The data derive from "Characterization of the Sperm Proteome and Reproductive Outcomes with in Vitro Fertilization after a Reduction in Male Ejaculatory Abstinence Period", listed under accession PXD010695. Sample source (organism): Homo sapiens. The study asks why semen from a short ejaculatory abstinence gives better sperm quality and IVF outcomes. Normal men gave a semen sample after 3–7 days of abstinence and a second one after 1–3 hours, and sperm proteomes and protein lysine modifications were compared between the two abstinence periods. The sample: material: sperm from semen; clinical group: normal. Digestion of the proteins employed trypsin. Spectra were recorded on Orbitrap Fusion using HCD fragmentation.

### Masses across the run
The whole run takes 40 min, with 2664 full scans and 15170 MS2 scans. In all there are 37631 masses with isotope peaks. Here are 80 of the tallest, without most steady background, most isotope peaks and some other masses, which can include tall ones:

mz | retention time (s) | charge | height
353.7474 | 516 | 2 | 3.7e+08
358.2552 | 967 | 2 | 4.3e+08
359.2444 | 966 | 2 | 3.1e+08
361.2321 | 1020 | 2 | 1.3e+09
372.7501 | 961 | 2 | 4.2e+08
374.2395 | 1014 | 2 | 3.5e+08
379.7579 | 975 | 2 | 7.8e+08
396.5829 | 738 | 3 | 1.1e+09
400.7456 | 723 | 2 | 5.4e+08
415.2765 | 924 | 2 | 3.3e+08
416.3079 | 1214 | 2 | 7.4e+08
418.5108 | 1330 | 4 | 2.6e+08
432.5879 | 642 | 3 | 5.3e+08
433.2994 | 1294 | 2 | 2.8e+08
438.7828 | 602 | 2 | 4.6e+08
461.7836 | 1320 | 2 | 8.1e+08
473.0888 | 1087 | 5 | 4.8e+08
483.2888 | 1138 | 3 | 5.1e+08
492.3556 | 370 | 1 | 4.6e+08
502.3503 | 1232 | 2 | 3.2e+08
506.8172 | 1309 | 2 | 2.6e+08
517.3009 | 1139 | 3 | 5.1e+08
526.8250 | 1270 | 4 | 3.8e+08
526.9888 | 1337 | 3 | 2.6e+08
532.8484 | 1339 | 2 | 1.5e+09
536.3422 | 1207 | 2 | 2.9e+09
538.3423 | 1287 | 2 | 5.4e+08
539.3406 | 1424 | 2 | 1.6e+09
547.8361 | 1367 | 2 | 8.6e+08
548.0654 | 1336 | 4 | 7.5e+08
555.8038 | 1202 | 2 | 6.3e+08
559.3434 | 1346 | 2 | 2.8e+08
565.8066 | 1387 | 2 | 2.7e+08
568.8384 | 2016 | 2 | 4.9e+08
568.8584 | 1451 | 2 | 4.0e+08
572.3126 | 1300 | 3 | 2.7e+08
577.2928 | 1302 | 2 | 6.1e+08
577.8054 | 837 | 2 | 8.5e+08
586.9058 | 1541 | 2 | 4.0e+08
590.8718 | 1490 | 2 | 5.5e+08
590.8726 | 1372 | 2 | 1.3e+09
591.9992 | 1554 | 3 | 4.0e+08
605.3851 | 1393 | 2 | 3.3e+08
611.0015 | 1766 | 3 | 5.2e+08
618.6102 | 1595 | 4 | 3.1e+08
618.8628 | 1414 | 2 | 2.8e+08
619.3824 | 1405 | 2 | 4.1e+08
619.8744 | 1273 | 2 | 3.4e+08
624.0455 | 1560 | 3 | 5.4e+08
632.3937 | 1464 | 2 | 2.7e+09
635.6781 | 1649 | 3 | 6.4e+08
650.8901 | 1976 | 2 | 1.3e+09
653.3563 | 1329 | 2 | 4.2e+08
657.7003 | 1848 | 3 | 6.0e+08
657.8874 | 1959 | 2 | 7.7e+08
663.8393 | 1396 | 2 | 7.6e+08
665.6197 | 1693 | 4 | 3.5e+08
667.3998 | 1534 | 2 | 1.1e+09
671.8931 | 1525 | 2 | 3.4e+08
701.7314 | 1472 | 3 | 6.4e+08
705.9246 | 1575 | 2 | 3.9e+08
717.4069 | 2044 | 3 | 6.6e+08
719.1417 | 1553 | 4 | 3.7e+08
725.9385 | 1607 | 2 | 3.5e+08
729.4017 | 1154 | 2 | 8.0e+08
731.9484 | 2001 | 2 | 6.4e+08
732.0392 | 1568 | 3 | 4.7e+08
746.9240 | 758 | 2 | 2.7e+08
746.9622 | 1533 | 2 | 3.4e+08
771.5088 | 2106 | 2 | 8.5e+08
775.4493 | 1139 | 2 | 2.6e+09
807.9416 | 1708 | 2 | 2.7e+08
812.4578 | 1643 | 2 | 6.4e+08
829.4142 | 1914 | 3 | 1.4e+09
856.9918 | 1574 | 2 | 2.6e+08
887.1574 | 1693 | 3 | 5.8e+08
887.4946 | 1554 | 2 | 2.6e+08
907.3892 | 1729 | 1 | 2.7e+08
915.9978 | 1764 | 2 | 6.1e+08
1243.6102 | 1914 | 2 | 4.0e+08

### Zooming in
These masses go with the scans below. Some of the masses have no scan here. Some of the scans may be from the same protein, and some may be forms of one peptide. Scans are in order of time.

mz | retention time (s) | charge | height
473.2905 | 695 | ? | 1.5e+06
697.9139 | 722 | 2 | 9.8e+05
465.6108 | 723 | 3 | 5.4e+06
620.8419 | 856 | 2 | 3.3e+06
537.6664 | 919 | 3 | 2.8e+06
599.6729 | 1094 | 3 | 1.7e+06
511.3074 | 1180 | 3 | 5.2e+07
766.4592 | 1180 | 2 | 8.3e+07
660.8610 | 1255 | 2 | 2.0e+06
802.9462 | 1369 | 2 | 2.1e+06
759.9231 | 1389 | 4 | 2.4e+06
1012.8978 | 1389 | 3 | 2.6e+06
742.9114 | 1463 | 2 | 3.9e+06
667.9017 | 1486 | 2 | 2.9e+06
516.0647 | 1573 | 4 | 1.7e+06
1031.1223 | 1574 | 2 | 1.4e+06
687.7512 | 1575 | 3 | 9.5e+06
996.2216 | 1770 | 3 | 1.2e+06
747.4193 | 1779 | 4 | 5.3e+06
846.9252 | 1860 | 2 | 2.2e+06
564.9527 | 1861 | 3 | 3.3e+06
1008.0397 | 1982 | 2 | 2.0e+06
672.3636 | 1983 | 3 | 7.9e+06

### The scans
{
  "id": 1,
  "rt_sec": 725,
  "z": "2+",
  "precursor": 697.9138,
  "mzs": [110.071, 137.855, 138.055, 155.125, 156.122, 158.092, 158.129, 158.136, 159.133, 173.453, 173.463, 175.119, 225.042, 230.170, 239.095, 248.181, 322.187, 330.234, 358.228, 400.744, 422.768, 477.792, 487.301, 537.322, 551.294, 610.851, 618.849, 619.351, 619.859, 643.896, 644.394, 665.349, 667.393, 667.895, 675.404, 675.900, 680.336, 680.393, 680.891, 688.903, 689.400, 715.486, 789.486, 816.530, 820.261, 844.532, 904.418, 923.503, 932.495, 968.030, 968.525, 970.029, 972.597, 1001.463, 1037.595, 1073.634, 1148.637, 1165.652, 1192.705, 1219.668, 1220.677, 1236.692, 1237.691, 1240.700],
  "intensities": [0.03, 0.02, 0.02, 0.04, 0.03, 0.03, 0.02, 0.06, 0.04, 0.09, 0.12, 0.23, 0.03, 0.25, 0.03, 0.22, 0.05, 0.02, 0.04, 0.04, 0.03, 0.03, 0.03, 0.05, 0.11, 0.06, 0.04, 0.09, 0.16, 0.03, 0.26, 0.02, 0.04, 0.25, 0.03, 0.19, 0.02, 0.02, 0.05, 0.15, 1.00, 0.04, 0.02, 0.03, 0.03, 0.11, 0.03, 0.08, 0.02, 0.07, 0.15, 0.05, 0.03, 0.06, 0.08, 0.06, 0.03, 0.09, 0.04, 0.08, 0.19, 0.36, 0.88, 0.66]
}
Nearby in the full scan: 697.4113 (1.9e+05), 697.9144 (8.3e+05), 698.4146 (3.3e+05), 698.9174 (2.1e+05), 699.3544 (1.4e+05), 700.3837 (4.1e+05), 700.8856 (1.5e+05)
Call: [TMT6plex]-QK[TMT6plex]EQTFR (0.99)
Source protein: 2-hydroxyacyl-CoA lyase 2 (ILVBL, A1L0T0)
Labelled peaks:
ion	m/z
y1 +R	175.119
y2 +F	322.187
y4 +QT	551.294
y5 +E	680.336
y6 +K[TMT6plex]	1037.595
b1 +[TMT6plex]-Q	358.228
b2 +K[TMT6plex]	715.486
b3 +E	844.532
b4 +Q	972.597
b5 +T	1073.634
b5 2+	537.322
b6 2+ +F	610.851
y1-NH3	158.092
b4-H2O 2+	477.792
a1	330.234
a3	816.530
precursor-H2O 2+	688.903
precursor-NH3 2+	689.400
intact tag	230.170

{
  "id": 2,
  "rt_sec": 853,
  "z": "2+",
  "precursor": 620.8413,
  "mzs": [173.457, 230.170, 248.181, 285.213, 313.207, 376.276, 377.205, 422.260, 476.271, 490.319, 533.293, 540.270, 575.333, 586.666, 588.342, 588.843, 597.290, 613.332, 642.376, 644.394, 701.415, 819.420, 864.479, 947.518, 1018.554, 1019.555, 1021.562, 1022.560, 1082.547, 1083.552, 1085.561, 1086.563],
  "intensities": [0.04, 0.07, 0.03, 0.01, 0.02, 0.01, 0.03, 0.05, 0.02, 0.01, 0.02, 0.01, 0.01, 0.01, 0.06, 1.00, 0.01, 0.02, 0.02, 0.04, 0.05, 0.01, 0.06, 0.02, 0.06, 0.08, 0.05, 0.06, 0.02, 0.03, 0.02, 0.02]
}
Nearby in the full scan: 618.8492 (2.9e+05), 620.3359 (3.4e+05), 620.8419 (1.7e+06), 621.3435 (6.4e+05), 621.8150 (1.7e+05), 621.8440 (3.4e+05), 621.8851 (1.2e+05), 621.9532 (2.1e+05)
Call: [TMT6plex]-M[Oxidation]YGPGGGK[TMT6plex] (0.90)
Source protein: Pancreatic adenocarcinoma up-regulated factor (ZG16B, Q96DA0)
Labelled peaks:
ion	m/z
y1 +K[TMT6plex]	376.276
y3 +GG	490.319
y5 +PG	644.394
y6 +G	701.415
y7 +Y	864.479
b1 +[TMT6plex]-M[Oxidation]	377.205
b2 +Y	540.270
b3 +G	597.290
b2-CH4SO	476.271
b3-CH4SO	533.293
precursor-CH4SO 2+	588.843
intact tag	230.170

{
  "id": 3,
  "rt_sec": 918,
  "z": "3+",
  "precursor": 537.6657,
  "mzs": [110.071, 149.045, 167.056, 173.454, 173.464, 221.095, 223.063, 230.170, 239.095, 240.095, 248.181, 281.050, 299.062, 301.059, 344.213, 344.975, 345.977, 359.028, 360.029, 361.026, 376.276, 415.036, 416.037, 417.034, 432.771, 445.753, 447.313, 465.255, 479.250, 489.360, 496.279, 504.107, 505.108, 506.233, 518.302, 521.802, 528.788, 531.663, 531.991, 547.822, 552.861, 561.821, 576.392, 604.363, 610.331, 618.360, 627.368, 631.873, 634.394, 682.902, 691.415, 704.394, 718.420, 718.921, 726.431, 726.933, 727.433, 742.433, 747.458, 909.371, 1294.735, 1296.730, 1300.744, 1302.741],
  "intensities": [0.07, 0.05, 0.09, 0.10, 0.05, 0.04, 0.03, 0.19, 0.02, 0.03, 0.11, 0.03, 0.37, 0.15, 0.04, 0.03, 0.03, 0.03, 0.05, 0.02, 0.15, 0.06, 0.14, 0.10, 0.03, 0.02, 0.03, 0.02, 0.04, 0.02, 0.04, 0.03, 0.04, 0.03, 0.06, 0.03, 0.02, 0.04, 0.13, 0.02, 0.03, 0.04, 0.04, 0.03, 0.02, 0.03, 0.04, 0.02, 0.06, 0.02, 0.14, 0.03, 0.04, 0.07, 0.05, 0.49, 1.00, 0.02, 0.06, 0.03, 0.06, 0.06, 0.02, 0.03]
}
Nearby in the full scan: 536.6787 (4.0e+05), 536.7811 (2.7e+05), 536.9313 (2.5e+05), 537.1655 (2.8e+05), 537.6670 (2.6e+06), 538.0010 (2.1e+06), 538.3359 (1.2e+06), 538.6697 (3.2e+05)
Call: [TMT6plex]-NYK[TMT6plex]GNSIK[TMT6plex] (0.90)
Source protein: COP9 signalosome complex subunit 1 (GPS1, Q13098)
Labelled peaks:
ion	m/z
y1 +K[TMT6plex]	376.276
y2 +I	489.360
y3 +S	576.392
y5 +GN	747.458
y6 2+ +K[TMT6plex]	552.861
y7 2+ +Y	634.394
b1 +[TMT6plex]-N	344.213
b3 2+ +YK[TMT6plex]	432.771
b5 2+ +GN	518.302
b6 2+ +S	561.821
b7 2+ +I	618.360
precursor-H2O 3+	531.663
precursor-NH3 3+	531.991
intact tag	230.170

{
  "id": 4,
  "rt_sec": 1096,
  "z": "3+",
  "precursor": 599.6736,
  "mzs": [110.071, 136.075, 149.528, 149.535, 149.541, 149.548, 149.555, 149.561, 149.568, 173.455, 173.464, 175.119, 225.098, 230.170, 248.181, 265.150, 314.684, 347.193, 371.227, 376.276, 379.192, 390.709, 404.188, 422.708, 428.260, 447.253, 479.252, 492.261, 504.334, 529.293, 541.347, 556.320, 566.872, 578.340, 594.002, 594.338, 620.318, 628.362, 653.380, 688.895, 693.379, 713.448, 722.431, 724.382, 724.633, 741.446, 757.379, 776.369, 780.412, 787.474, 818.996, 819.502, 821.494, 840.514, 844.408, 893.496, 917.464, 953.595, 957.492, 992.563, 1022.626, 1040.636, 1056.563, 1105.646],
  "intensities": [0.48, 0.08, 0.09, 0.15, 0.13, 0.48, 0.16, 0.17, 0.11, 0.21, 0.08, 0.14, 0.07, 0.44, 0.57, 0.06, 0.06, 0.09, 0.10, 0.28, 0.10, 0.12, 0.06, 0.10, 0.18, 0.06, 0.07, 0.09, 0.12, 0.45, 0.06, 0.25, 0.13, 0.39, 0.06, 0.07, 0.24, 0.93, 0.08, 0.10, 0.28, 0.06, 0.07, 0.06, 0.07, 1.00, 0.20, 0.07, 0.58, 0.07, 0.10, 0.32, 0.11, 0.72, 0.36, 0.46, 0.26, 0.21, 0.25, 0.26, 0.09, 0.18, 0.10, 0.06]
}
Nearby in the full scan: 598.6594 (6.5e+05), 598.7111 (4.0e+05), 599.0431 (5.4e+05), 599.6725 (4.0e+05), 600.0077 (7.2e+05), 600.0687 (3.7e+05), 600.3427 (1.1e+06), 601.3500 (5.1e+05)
Call: [TMT6plex]-QGNVLVISHQAVM[Oxidation]R (0.99)
Source protein: 6-phosphofructo-2-kinase/fructose-2,6-bisphosphatase 2 (PFKFB2, O60825)
Labelled peaks:
ion	m/z
y1 +R	175.119
y4 +AVM[Oxidation]	492.261
y5 +Q	620.318
y6 +H	757.379
y6 2+	379.192
y7 +S	844.408
y7 2+	422.708
y8 +I	957.492
y8 2+	479.252
y9 +V	1056.563
b3 +[TMT6plex]-QGN	529.293
b4 +V	628.362
b5 +L	741.446
b6 +V	840.514
b7 +I	953.595
b8 +S	1040.636
b10 2+ +HQ	653.380
b11 2+ +A	688.895
y4-CH4SO	428.260
y5-CH4SO	556.320
y6-CH4SO	693.379
y6-CH4SO 2+	347.193
y7-CH4SO	780.412
y7-CH4SO 2+	390.709
y8-CH4SO	893.496
y8-CH4SO 2+	447.253
y9-CH4SO	992.563
y10-CH4SO	1105.646
b8-H2O	1022.626
a5	713.448
precursor-CH4SO 3+	578.340
precursor-NH3 3+	594.002
int. SH	225.098
immonium H	110.071
intact tag	230.170
precursor-NH3 3+ iso1	594.338

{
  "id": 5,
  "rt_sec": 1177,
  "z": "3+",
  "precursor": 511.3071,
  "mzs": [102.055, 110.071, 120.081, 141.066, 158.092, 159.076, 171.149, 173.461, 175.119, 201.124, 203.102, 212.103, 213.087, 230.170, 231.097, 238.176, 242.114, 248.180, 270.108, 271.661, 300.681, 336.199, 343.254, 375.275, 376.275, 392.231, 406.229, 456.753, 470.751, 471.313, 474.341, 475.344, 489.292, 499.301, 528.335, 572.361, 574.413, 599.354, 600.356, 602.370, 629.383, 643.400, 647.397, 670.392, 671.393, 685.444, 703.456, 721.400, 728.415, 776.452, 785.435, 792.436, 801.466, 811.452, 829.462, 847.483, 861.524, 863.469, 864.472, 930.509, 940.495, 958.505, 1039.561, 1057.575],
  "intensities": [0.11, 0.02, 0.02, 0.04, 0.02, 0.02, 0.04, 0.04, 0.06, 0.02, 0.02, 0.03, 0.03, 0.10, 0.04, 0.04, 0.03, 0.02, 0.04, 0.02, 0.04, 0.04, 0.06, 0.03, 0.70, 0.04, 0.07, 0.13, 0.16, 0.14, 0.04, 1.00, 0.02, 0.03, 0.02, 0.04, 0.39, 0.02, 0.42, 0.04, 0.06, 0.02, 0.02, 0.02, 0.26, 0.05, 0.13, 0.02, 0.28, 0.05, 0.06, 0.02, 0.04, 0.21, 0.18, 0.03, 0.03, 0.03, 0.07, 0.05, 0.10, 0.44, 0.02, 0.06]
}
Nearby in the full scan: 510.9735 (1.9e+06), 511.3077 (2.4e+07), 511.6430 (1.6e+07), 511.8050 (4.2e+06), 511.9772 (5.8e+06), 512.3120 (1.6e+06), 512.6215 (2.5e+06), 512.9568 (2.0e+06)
Call: [TMT6plex]-IQEAGTEVVK[TMT6plex] (0.99)
Source protein: Malate dehydrogenase, mitochondrial (MDH2, P40926)
Labelled peaks:
ion	m/z
y1 +K[TMT6plex]	376.275
y2 +V	475.344
y2 2+	238.176
y3 +V	574.413
y4 +E	703.456
y6 +GT	861.524
b1 +[TMT6plex]-I	343.254
b2 +Q	471.313
b3 +E	600.356
b4 +A	671.393
b5 +G	728.415
b6 +T	829.462
b7 +E	958.505
b8 +V	1057.575
y4-H2O	685.444
b6-H2O	811.452
b7-H2O	940.495
b8-H2O	1039.561
a3	572.361
a4	643.400
a6	801.466
a7	930.509
int. GT-H2O	141.066
int. GT	159.076
int. TE-CO	203.102
int. TE-H2O	213.087
int. TE	231.097
immonium E	102.055
intact tag	230.170

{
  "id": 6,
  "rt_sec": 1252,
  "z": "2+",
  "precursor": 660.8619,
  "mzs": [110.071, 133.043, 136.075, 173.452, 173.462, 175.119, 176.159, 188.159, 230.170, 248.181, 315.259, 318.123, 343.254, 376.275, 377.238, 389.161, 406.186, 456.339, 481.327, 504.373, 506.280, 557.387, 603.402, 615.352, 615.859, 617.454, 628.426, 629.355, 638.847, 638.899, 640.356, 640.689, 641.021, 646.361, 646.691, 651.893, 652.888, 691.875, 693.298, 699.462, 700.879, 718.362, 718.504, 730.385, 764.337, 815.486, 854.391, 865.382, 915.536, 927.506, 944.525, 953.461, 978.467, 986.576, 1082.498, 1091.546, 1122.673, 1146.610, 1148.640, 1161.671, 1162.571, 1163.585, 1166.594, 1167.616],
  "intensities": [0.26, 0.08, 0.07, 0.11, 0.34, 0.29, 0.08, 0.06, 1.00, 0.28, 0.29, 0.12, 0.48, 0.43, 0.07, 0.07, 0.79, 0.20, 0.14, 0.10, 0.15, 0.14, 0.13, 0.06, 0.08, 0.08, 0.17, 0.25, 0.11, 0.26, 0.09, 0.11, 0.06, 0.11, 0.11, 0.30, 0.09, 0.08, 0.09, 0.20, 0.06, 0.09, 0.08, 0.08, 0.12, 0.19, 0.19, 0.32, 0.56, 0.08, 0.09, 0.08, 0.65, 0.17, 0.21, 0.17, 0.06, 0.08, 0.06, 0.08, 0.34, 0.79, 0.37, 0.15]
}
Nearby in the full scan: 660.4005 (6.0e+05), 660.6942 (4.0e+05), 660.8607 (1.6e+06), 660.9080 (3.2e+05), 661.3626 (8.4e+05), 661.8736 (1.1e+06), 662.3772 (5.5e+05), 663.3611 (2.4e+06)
Call: [TMT6plex]-ILTAATDAC[Carbamidomethyl]R (0.99)
Source protein: Rapamycin-insensitive companion of mTOR (RICTOR, Q6R327)
Labelled peaks:
ion	m/z
y1 +R	175.119
y3 +AC[Carbamidomethyl]	406.186
y6 +ATD	693.298
y7 +A	764.337
y8 +T	865.382
y9 +L	978.467
b1 +[TMT6plex]-I	343.254
b2 +L	456.339
b3 +T	557.387
b4 +A	628.426
b5 +A	699.462
b7 +TD	915.536
b8 +A	986.576
b9 +C[Carbamidomethyl]	1146.610
y2-NH3	318.123
y3-NH3	389.161
a1	315.259
immonium C(cam)	133.043
intact tag	230.170

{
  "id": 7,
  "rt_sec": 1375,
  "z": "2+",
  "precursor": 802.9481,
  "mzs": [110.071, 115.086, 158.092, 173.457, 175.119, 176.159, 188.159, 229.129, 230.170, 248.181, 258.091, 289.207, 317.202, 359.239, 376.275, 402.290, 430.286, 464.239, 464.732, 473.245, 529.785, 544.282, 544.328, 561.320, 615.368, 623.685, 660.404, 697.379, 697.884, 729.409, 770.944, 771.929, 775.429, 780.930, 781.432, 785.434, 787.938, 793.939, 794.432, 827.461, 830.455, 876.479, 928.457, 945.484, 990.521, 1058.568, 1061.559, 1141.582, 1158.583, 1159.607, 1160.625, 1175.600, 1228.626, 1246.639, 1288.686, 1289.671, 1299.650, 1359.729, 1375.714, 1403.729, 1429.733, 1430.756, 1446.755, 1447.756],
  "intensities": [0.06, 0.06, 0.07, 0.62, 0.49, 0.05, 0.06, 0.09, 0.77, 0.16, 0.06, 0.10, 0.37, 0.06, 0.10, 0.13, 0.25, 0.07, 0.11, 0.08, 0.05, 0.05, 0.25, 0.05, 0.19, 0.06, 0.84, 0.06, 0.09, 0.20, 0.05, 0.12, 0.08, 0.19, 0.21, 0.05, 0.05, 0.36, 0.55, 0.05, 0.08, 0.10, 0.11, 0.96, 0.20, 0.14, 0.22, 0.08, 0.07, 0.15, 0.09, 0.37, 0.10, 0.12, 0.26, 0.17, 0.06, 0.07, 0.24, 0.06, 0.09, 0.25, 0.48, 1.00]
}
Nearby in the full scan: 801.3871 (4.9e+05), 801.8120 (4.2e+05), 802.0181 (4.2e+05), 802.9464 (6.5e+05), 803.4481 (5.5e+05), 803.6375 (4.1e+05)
Call: [TMT6plex]-SLNANTDITSLAR (0.99)
Source protein: Kinesin-associated protein 3 (KIFAP3, Q92845)
Labelled peaks:
ion	m/z
y1 +R	175.119
y3 +LA	359.239
y6 +ITS	660.404
y7 +D	775.429
y8 +T	876.479
y9 +N	990.521
y10 +A	1061.559
y11 +N	1175.600
y12 +L	1288.686
b1 +[TMT6plex]-S	317.202
b2 +L	430.286
b3 +N	544.328
b4 +A	615.368
b5 +N	729.409
b6 +T	830.455
b7 +D	945.484
b8 +I	1058.568
b9 +T	1159.607
b10 +S	1246.639
b11 +L	1359.729
b12 +A	1430.756
y1-NH3	158.092
y2-NH3	229.129
y11-NH3	1158.583
b7-NH3	928.457
b10-H2O	1228.626
a1	289.207
a2	402.290
precursor-H2O 2+	793.939
precursor-NH3 2+	794.432
intact tag	230.170

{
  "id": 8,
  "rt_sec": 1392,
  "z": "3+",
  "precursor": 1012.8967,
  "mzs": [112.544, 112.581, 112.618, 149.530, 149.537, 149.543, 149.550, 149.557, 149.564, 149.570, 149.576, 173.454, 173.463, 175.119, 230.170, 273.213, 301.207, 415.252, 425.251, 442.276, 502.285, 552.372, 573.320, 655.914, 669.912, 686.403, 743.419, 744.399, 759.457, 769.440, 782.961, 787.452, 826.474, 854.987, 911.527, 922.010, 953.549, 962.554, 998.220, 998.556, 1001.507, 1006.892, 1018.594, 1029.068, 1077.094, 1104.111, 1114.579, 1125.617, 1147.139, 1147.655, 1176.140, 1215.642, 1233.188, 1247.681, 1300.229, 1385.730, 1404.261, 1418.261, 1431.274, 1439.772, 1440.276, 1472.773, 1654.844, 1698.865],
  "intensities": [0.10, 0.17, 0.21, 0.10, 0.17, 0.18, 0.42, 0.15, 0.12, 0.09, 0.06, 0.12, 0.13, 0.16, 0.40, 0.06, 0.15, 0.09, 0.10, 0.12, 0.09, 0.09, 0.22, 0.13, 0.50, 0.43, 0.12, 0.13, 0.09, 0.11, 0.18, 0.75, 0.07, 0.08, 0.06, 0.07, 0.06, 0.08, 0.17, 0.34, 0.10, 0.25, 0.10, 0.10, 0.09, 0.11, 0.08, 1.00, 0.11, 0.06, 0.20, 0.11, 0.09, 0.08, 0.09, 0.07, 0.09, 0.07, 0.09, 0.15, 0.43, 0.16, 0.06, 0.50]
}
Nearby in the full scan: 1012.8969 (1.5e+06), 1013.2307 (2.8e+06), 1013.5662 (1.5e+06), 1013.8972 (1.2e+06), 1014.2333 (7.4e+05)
Call: [TMT6plex]-ANSALTPPK[TMT6plex]PESGLTLQESNTPGLR (0.99)
Source protein: Specifically androgen-regulated gene protein (SARG, Q9BW04)
Labelled peaks:
ion	m/z
y1 +R	175.119
y4 +PGL	442.276
y7 +SNT	744.399
y9 +QE	1001.507
y10 +L	1114.579
y11 +T	1215.642
y13 +GL	1385.730
y14 +S	1472.773
y16 +PE	1698.865
y18 2+ +PK[TMT6plex]	1077.094
y19 2+ +P	1125.617
y20 2+ +T	1176.140
b1 +[TMT6plex]-A	301.207
b2 +N	415.252
b3 +S	502.285
b4 +A	573.320
b5 +L	686.403
b6 +T	787.452
b9 2+ +PPK[TMT6plex]	669.912
b11 2+ +PE	782.961
b12 2+ +S	826.474
b13 2+ +G	854.987
b14 2+ +L	911.527
b16 2+ +TL	1018.594
b18 2+ +QE	1147.139
b20 2+ +SN	1247.681
y4-NH3	425.251
b6-H2O	769.440
a1	273.213
a6	759.457
precursor-H2O 3+	1006.892
int. PPK[TMT6plex]	552.372
intact tag	230.170

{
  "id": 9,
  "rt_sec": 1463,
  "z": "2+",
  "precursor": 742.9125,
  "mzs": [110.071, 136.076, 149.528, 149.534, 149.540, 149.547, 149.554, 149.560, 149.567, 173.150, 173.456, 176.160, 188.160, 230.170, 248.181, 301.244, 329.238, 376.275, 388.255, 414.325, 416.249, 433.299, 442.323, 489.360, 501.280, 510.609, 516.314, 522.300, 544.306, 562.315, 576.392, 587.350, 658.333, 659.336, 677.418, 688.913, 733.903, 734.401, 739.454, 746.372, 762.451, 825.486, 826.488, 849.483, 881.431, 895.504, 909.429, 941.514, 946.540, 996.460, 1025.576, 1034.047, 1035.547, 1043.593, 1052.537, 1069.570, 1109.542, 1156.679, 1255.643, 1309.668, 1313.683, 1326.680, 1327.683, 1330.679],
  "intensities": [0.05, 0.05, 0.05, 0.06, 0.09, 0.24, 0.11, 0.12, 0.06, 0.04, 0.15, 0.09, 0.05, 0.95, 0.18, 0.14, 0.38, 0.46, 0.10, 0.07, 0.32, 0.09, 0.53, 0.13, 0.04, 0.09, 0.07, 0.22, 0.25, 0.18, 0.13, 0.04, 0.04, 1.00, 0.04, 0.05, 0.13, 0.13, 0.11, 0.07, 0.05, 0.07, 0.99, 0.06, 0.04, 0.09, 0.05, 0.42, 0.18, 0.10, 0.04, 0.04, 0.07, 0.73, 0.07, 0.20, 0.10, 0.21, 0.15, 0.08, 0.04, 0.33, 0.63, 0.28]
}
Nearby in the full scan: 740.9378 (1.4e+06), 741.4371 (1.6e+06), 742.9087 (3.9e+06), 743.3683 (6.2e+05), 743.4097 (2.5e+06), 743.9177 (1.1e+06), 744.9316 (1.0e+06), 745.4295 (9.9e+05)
Call: [TMT6plex]-WQN[Deamidated]SYSIK[TMT6plex] (0.99)
Source protein: Ubiquitin-conjugating enzyme E2 variant 1 (UBE2V1, Q13404) (or a close relative)
Labelled peaks:
ion	m/z
y1 +K[TMT6plex]	376.275
y2 +I	489.360
y3 +S	576.392
y4 +Y	739.454
y5 +S	826.488
y6 +N[Deamidated]	941.514
y7 +Q	1069.570
b1 +[TMT6plex]-W	416.249
b2 +Q	544.306
b3 +N[Deamidated]	659.336
b4 +S	746.372
b5 +Y	909.429
b6 +S	996.460
b7 +I	1109.542
y7-NH3	1052.537
a1	388.255
a2	516.314
a5	881.431
precursor-H2O 2+	733.903
precursor-NH3 2+	734.401
immonium Y	136.076
intact tag	230.170

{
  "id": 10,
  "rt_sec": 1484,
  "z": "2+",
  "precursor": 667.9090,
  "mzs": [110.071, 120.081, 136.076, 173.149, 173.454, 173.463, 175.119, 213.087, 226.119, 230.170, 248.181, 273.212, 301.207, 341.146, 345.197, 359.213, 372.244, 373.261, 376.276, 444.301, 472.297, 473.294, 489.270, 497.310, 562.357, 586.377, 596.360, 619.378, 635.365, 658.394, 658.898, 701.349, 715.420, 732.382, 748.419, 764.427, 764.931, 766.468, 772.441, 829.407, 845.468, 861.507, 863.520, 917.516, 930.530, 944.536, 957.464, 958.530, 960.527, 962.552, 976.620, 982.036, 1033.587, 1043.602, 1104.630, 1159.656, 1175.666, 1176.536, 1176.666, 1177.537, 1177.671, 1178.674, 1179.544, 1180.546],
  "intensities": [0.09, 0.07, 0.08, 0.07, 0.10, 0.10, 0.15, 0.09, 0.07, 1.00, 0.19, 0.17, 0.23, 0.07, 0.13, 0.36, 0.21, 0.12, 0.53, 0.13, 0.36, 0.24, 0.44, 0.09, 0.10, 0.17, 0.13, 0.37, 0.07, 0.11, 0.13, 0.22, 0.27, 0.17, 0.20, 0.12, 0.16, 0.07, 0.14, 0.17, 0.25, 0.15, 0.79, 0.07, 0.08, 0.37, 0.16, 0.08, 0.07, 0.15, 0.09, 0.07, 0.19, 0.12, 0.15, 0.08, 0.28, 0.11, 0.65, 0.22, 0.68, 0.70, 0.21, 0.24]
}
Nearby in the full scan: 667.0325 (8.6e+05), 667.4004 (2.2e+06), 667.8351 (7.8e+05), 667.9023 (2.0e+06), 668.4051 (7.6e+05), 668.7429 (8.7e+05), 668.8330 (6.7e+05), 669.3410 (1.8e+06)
Call: [TMT6plex]-EIPGIGYK[TMT6plex] (0.98)
Source protein: DNA polymerase iota (POLI, Q9UNA4)
Labelled peaks:
ion	m/z
y1 +K[TMT6plex]	376.276
y3 +GY	596.360
y5 +GI	766.468
y6 +P	863.520
b1 +[TMT6plex]-E	359.213
b2 +I	472.297
a2	444.301
precursor-H2O 2+	658.898
immonium Y	136.076
intact tag	230.170
Likely also present: [TMT6plex]-MQPDQQVVINC[Carbamidomethyl]AIVR (3+, m/z 667.36): y1 175.119, b2 489.270, b4 701.349, y6 732.382, b5 829.407, y7 845.468, y8 944.536, b6 957.464, y9 1043.602

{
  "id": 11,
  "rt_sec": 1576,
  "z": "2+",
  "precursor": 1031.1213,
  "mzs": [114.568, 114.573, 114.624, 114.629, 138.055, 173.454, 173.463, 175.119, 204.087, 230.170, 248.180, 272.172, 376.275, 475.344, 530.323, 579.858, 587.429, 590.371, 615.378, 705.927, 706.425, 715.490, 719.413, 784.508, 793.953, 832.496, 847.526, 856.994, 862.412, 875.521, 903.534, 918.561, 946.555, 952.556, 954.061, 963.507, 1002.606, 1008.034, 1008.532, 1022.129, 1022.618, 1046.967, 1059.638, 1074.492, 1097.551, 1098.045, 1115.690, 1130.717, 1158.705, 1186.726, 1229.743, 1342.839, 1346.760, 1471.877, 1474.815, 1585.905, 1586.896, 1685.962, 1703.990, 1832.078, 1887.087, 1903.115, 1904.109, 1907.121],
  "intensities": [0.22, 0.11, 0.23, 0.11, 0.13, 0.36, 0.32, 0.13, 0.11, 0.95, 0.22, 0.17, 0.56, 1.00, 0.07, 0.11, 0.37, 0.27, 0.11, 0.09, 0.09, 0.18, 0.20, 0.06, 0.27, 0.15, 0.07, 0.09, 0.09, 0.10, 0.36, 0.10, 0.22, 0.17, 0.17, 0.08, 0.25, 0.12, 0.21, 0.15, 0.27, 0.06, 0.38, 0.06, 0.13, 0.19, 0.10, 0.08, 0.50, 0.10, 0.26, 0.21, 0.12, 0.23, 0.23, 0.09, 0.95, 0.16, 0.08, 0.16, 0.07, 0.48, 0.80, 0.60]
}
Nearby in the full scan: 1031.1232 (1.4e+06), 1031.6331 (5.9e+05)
Call: [TMT6plex]-K[TMT6plex]QC[Carbamidomethyl]ALVALEDVK[TMT6plex] (0.99)
Source protein: 6-phosphofructo-2-kinase/fructose-2,6-bisphosphatase 2 (PFKFB2, O60825)
Labelled peaks:
ion	m/z
y1 +K[TMT6plex]	376.275
y2 +V	475.344
y3 +D	590.371
y4 +E	719.413
y5 +L	832.496
y6 +A	903.534
y7 +V	1002.606
y8 +L	1115.690
y9 +A	1186.726
y10 +C[Carbamidomethyl]	1346.760
y11 +Q	1474.815
b1 +[TMT6plex]-K[TMT6plex]	587.429
b2 +Q	715.490
b3 +C[Carbamidomethyl]	875.521
b4 +A	946.555
b5 +L	1059.638
b6 +V	1158.705
b6 2+	579.858
b7 +A	1229.743
b7 2+	615.378
b8 +L	1342.839
b9 +E	1471.877
b10 +D	1586.896
b10 2+	793.953
b11 +V	1685.962
a3	847.526
a4	918.561
a6	1130.717
precursor-NH3 2+	1022.618
intact tag	230.170

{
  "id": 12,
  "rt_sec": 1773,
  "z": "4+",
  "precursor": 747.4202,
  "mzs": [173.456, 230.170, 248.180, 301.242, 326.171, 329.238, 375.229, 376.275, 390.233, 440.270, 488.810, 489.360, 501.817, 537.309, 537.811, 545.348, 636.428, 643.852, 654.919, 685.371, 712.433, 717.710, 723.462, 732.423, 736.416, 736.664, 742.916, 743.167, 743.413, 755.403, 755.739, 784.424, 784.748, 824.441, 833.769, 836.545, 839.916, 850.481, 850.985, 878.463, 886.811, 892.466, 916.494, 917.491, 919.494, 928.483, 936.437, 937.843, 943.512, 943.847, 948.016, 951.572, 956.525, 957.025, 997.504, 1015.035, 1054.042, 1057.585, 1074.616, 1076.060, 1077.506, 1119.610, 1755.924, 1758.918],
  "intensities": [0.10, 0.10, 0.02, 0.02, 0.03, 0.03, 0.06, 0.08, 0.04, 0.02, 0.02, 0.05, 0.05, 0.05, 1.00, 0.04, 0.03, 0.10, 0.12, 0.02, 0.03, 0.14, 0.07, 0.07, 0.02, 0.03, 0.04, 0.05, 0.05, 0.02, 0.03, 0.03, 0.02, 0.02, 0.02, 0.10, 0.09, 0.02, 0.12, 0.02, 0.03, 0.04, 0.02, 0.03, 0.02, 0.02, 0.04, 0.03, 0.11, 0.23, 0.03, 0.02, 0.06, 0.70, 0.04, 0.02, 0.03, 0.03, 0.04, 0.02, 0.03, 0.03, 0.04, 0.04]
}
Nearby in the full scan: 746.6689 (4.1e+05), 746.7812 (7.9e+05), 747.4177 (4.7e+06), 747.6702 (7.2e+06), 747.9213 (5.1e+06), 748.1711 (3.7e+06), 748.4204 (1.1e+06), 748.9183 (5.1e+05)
Call: [TMT6plex]-VTYRPLDPDNYDK[TMT6plex]DLSFIK[TMT6plex] (0.99)
Source protein: 6-phosphofructo-2-kinase/fructose-2,6-bisphosphatase 2 (PFKFB2, O60825)
Labelled peaks:
ion	m/z
y1 +K[TMT6plex]	376.275
y2 +I	489.360
y3 +F	636.428
y4 +S	723.462
y5 +L	836.545
y6 +D	951.572
y7 2+ +K[TMT6plex]	654.919
y8 2+ +D	712.433
y10 2+ +NY	850.985
y12 2+ +PD	957.025
y15 2+ +PLD	1119.610
y18 3+ +TYR	886.811
b1 +[TMT6plex]-V	329.238
b4 2+ +TYR	375.229
b7 +PLD	1074.616
b7 2+	537.811
b9 2+ +PD	643.852
b12 2+ +NYD	839.916
b14 2+ +K[TMT6plex]D	1076.060
b14 3+	717.710
b15 3+ +L	755.403
y12-H2O 2+	948.016
b4-NH3	732.423
b7-NH3	1057.585
a1	301.242
precursor-H2O 4+	742.916
precursor-NH3 4+	743.167
int. PLD	326.171
intact tag	230.170
precursor-NH3 4+ iso1	743.413
b15 3+ iso1	755.739

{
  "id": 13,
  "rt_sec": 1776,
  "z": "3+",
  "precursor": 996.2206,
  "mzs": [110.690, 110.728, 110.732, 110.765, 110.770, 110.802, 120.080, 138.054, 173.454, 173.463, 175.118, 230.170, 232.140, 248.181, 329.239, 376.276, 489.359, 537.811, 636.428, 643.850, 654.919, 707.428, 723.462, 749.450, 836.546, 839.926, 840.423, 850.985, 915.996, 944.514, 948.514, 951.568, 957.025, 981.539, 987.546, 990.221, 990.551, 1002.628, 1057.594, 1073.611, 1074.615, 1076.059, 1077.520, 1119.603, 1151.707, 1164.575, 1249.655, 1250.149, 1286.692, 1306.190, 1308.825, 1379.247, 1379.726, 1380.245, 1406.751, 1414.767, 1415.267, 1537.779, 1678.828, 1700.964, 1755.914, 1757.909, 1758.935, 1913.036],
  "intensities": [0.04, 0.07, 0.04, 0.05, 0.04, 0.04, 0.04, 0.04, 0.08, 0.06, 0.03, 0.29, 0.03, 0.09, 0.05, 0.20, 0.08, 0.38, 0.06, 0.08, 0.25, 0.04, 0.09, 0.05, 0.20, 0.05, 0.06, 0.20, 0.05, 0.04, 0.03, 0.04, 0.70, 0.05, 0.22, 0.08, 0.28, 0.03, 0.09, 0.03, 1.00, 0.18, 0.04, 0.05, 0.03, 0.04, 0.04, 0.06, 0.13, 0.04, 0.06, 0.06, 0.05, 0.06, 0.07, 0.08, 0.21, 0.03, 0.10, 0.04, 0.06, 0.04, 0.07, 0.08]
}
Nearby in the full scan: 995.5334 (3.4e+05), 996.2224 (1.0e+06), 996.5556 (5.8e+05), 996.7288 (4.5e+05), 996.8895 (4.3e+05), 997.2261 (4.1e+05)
The same neutral mass as scan 12, in a different charge state and at about the same time. Recurring here: that scan's y3, y4, y5, y6, y7 2+, y10 2+, y12 2+ and y15 2+.
Call: [TMT6plex]-VTYRPLDPDNYDK[TMT6plex]DLSFIK[TMT6plex] (0.99)
Source protein: 6-phosphofructo-2-kinase/fructose-2,6-bisphosphatase 2 (PFKFB2, O60825)
Labelled peaks:
ion	m/z
y1 +K[TMT6plex]	376.276
y2 +I	489.359
y3 +F	636.428
y4 +S	723.462
y5 +L	836.546
y6 +D	951.568
y7 +K[TMT6plex]	1308.825
y7 2+	654.919
y10 +NYD	1700.964
y10 2+	850.985
y12 +PD	1913.036
y12 2+	957.025
y15 2+ +PLD	1119.603
b1 +[TMT6plex]-V	329.239
b4 +TYR	749.450
b7 +PLD	1074.615
b7 2+	537.811
b9 +PD	1286.692
b9 2+	643.850
b12 +NYD	1678.828
b14 2+ +K[TMT6plex]D	1076.059
b17 2+ +LSF	1249.655
b18 2+ +I	1306.190
y12-NH3 2+	948.514
b7-NH3	1057.594
precursor-H2O 3+	990.221
precursor-NH3 3+	990.551
immonium F	120.080
intact tag	230.170
b17 2+ iso1	1250.149

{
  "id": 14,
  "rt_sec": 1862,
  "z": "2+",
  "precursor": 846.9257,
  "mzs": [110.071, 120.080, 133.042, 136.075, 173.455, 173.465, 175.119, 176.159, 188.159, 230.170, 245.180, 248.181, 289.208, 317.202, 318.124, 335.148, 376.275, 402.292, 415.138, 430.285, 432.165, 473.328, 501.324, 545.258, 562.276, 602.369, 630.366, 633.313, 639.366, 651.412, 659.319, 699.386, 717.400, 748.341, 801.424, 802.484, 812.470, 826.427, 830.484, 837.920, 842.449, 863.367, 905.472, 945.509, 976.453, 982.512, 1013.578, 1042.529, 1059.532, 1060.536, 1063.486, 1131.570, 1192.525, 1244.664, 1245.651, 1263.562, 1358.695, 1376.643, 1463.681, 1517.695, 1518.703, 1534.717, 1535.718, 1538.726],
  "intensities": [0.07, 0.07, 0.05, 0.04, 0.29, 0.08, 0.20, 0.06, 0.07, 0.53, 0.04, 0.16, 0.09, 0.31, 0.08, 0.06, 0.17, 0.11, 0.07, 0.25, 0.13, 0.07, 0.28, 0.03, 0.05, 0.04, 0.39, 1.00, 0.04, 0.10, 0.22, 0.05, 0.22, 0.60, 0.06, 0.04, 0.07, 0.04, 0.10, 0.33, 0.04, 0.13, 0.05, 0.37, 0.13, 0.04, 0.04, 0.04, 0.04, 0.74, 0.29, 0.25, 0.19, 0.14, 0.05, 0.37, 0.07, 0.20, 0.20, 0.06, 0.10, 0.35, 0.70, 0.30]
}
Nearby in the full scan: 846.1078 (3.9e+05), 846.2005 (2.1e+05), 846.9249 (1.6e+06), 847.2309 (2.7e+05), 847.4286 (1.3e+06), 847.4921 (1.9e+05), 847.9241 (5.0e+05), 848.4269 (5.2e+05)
Call: [TMT6plex]-SLAESIDDALNC[Carbamidomethyl]R (0.99)
Source protein: IQ motif and SEC7 domain-containing protein 1 (IQSEC1, Q6DN90)
Labelled peaks:
ion	m/z
y1 +R	175.119
y2 +C[Carbamidomethyl]	335.148
y4 +LN	562.276
y5 +A	633.313
y6 +D	748.341
y7 +D	863.367
y8 +I	976.453
y9 +S	1063.486
y10 +E	1192.525
y11 +A	1263.562
y12 +L	1376.643
b1 +[TMT6plex]-S	317.202
b2 +L	430.285
b3 +A	501.324
b4 +E	630.366
b5 +S	717.400
b6 +I	830.484
b7 +D	945.509
b8 +D	1060.536
b9 +A	1131.570
b10 +L	1244.664
b11 +N	1358.695
y2-NH3	318.124
y3-NH3	432.165
b5-H2O	699.386
b6-H2O	812.470
b8-H2O	1042.529
a1	289.208
a2	402.292
a3	473.328
a4	602.369
a6	802.484
precursor-H2O 2+	837.920
immonium C(cam)	133.042
intact tag	230.170

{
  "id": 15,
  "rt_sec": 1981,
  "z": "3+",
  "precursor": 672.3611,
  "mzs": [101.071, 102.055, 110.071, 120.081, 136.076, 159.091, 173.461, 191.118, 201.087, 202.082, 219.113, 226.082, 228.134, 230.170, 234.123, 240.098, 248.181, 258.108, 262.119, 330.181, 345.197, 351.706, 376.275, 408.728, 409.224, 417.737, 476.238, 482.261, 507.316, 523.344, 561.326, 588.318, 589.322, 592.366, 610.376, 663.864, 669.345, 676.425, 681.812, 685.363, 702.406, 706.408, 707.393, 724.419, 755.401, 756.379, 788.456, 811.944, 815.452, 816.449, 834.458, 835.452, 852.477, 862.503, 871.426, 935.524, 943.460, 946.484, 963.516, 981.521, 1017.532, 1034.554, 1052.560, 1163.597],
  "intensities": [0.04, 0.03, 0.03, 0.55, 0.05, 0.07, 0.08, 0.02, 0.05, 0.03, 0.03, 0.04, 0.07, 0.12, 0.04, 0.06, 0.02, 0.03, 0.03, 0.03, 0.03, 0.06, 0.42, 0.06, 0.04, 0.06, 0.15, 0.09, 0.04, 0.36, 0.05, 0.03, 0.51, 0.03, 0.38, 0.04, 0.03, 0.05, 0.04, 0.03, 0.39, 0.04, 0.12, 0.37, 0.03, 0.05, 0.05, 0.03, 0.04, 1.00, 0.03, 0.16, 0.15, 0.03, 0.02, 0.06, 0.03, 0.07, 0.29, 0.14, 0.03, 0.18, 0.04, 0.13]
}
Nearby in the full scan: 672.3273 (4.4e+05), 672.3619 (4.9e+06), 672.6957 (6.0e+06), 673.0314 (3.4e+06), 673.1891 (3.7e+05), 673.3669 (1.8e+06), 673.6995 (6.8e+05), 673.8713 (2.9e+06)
Call: [TMT6plex]-DMILNFAEQNSFK[TMT6plex] (0.99)
Source protein: 6-phosphofructo-2-kinase/fructose-2,6-bisphosphatase 2 (PFKFB2, O60825)
Labelled peaks:
ion	m/z
y1 +K[TMT6plex]	376.275
y2 +F	523.344
y3 +S	610.376
y4 +N	724.419
y5 +Q	852.477
y6 +E	981.521
y7 +A	1052.560
b1 +[TMT6plex]-D	345.197
b2 +M	476.238
b3 +I	589.322
b4 +L	702.406
b5 +N	816.449
b6 +F	963.516
b7 +A	1034.554
b8 +E	1163.597
y3-H2O	592.366
y4-H2O	706.408
y4-NH3	707.393
y5-NH3	835.452
y5-H2O 2+	417.737
y6-H2O 2+	482.261
b6-NH3	946.484
b7-NH3	1017.532
a3	561.326
a5	788.456
a6	935.524
int. FA-CO	191.118
int. AE	201.087
int. NS	202.082
int. FA	219.113
int. LN	228.134
int. NF-CO	234.123
int. EQ-H2O	240.098
int. EQ	258.108
int. NF	262.119
immonium Q	101.071
immonium E	102.055
immonium F	120.081
intact tag	230.170

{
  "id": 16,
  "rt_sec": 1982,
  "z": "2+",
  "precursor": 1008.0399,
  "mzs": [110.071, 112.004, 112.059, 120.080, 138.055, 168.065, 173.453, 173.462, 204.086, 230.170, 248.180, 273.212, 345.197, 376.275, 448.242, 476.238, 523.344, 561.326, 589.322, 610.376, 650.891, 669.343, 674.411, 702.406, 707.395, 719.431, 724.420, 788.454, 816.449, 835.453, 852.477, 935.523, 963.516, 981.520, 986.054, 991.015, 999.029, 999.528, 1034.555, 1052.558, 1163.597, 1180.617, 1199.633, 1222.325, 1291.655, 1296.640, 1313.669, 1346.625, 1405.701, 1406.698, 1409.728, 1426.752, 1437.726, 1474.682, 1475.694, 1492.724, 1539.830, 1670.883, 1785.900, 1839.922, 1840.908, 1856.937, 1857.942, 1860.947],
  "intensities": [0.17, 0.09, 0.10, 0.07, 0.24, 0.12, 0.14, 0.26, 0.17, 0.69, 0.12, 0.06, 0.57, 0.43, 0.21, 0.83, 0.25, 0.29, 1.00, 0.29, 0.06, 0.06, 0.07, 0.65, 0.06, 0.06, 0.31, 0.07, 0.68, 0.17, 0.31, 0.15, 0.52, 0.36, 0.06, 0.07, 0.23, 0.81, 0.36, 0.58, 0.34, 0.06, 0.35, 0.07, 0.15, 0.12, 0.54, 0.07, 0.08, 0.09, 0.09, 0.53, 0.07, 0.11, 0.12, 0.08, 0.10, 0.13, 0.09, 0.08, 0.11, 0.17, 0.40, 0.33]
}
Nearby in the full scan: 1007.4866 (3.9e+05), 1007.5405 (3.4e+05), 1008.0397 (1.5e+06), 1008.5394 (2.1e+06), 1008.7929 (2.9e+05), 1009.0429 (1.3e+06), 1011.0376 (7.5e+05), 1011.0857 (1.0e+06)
The same neutral mass as scan 15, in a different charge state and at about the same time. Recurring here: that scan's b8, y1, y2, y3, y4, y5, y6 and y7.
Call: [TMT6plex]-DMILNFAEQNSFK[TMT6plex] (0.99)
Source protein: 6-phosphofructo-2-kinase/fructose-2,6-bisphosphatase 2 (PFKFB2, O60825)
Labelled peaks:
ion	m/z
y1 +K[TMT6plex]	376.275
y2 +F	523.344
y3 +S	610.376
y4 +N	724.420
y5 +Q	852.477
y6 +E	981.520
y7 +A	1052.558
y8 +F	1199.633
y9 +N	1313.669
y10 +L	1426.752
y11 +I	1539.830
y12 +M	1670.883
b1 +[TMT6plex]-D	345.197
b2 +M	476.238
b3 +I	589.322
b4 +L	702.406
b5 +N	816.449
b6 +F	963.516
b7 +A	1034.555
b8 +E	1163.597
b9 +Q	1291.655
b10 +N	1405.701
b11 +S	1492.724
y4-NH3	707.395
y5-NH3	835.453
y9-NH3	1296.640
y10-NH3	1409.728
b11-NH3	1475.694
a2	448.242
a3	561.326
a4	674.411
a5	788.454
a6	935.523
precursor-H2O 2+	999.029
precursor-NH3 2+	999.528
immonium F	120.080
intact tag	230.170
b10 iso1	1406.698

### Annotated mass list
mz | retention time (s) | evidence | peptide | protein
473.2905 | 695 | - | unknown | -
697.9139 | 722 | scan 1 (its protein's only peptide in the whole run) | [TMT6plex]-QK[TMT6plex]EQTFR | ILVBL (rests on one peptide)
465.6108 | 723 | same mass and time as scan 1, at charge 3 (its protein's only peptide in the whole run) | [TMT6plex]-QK[TMT6plex]EQTFR | ILVBL (rests on one peptide)
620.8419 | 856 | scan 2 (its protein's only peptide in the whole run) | [TMT6plex]-M[Oxidation]YGPGGGK[TMT6plex] | ZG16B (rests on one peptide)
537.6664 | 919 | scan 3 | [TMT6plex]-NYK[TMT6plex]GNSIK[TMT6plex] | GPS1
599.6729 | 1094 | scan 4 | [TMT6plex]-QGNVLVISHQAVM[Oxidation]R | PFKFB2
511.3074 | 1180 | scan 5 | [TMT6plex]-IQEAGTEVVK[TMT6plex] | MDH2
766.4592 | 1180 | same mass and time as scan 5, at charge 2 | [TMT6plex]-IQEAGTEVVK[TMT6plex] | MDH2
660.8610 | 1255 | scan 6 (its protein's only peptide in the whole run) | [TMT6plex]-ILTAATDAC[Carbamidomethyl]R | RICTOR (rests on one peptide)
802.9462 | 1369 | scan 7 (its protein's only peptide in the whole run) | [TMT6plex]-SLNANTDITSLAR | KIFAP3 (rests on one peptide)
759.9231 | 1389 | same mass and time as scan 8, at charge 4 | [TMT6plex]-ANSALTPPK[TMT6plex]PESGLTLQESNTPGLR | SARG
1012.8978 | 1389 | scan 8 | [TMT6plex]-ANSALTPPK[TMT6plex]PESGLTLQESNTPGLR | SARG
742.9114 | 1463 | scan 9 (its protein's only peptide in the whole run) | [TMT6plex]-WQN[Deamidated]SYSIK[TMT6plex] | UBE2V1 (or a close relative) (rests on one peptide)
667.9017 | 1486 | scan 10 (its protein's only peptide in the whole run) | [TMT6plex]-EIPGIGYK[TMT6plex] | POLI (rests on one peptide)
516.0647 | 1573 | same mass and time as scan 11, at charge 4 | [TMT6plex]-K[TMT6plex]QC[Carbamidomethyl]ALVALEDVK[TMT6plex] | PFKFB2
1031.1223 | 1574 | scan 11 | [TMT6plex]-K[TMT6plex]QC[Carbamidomethyl]ALVALEDVK[TMT6plex] | PFKFB2
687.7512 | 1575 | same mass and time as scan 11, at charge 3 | [TMT6plex]-K[TMT6plex]QC[Carbamidomethyl]ALVALEDVK[TMT6plex] | PFKFB2
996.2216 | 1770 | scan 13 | [TMT6plex]-VTYRPLDPDNYDK[TMT6plex]DLSFIK[TMT6plex] | PFKFB2
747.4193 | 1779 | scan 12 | [TMT6plex]-VTYRPLDPDNYDK[TMT6plex]DLSFIK[TMT6plex] | PFKFB2
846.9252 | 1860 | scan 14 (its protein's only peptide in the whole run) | [TMT6plex]-SLAESIDDALNC[Carbamidomethyl]R | IQSEC1 (rests on one peptide)
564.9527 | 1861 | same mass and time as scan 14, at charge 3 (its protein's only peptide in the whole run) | [TMT6plex]-SLAESIDDALNC[Carbamidomethyl]R | IQSEC1 (rests on one peptide)
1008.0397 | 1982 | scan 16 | [TMT6plex]-DMILNFAEQNSFK[TMT6plex] | PFKFB2
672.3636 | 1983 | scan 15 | [TMT6plex]-DMILNFAEQNSFK[TMT6plex] | PFKFB2

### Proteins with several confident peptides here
- Scans 4, 11, 12, 13, 15 and 16: 4 peptides of 6-phosphofructo-2-kinase/fructose-2,6-bisphosphatase 2 (PFKFB2, O60825). These scans cover residues 103-114, 138-150, 199-217 and 383-396 of its 505 residues.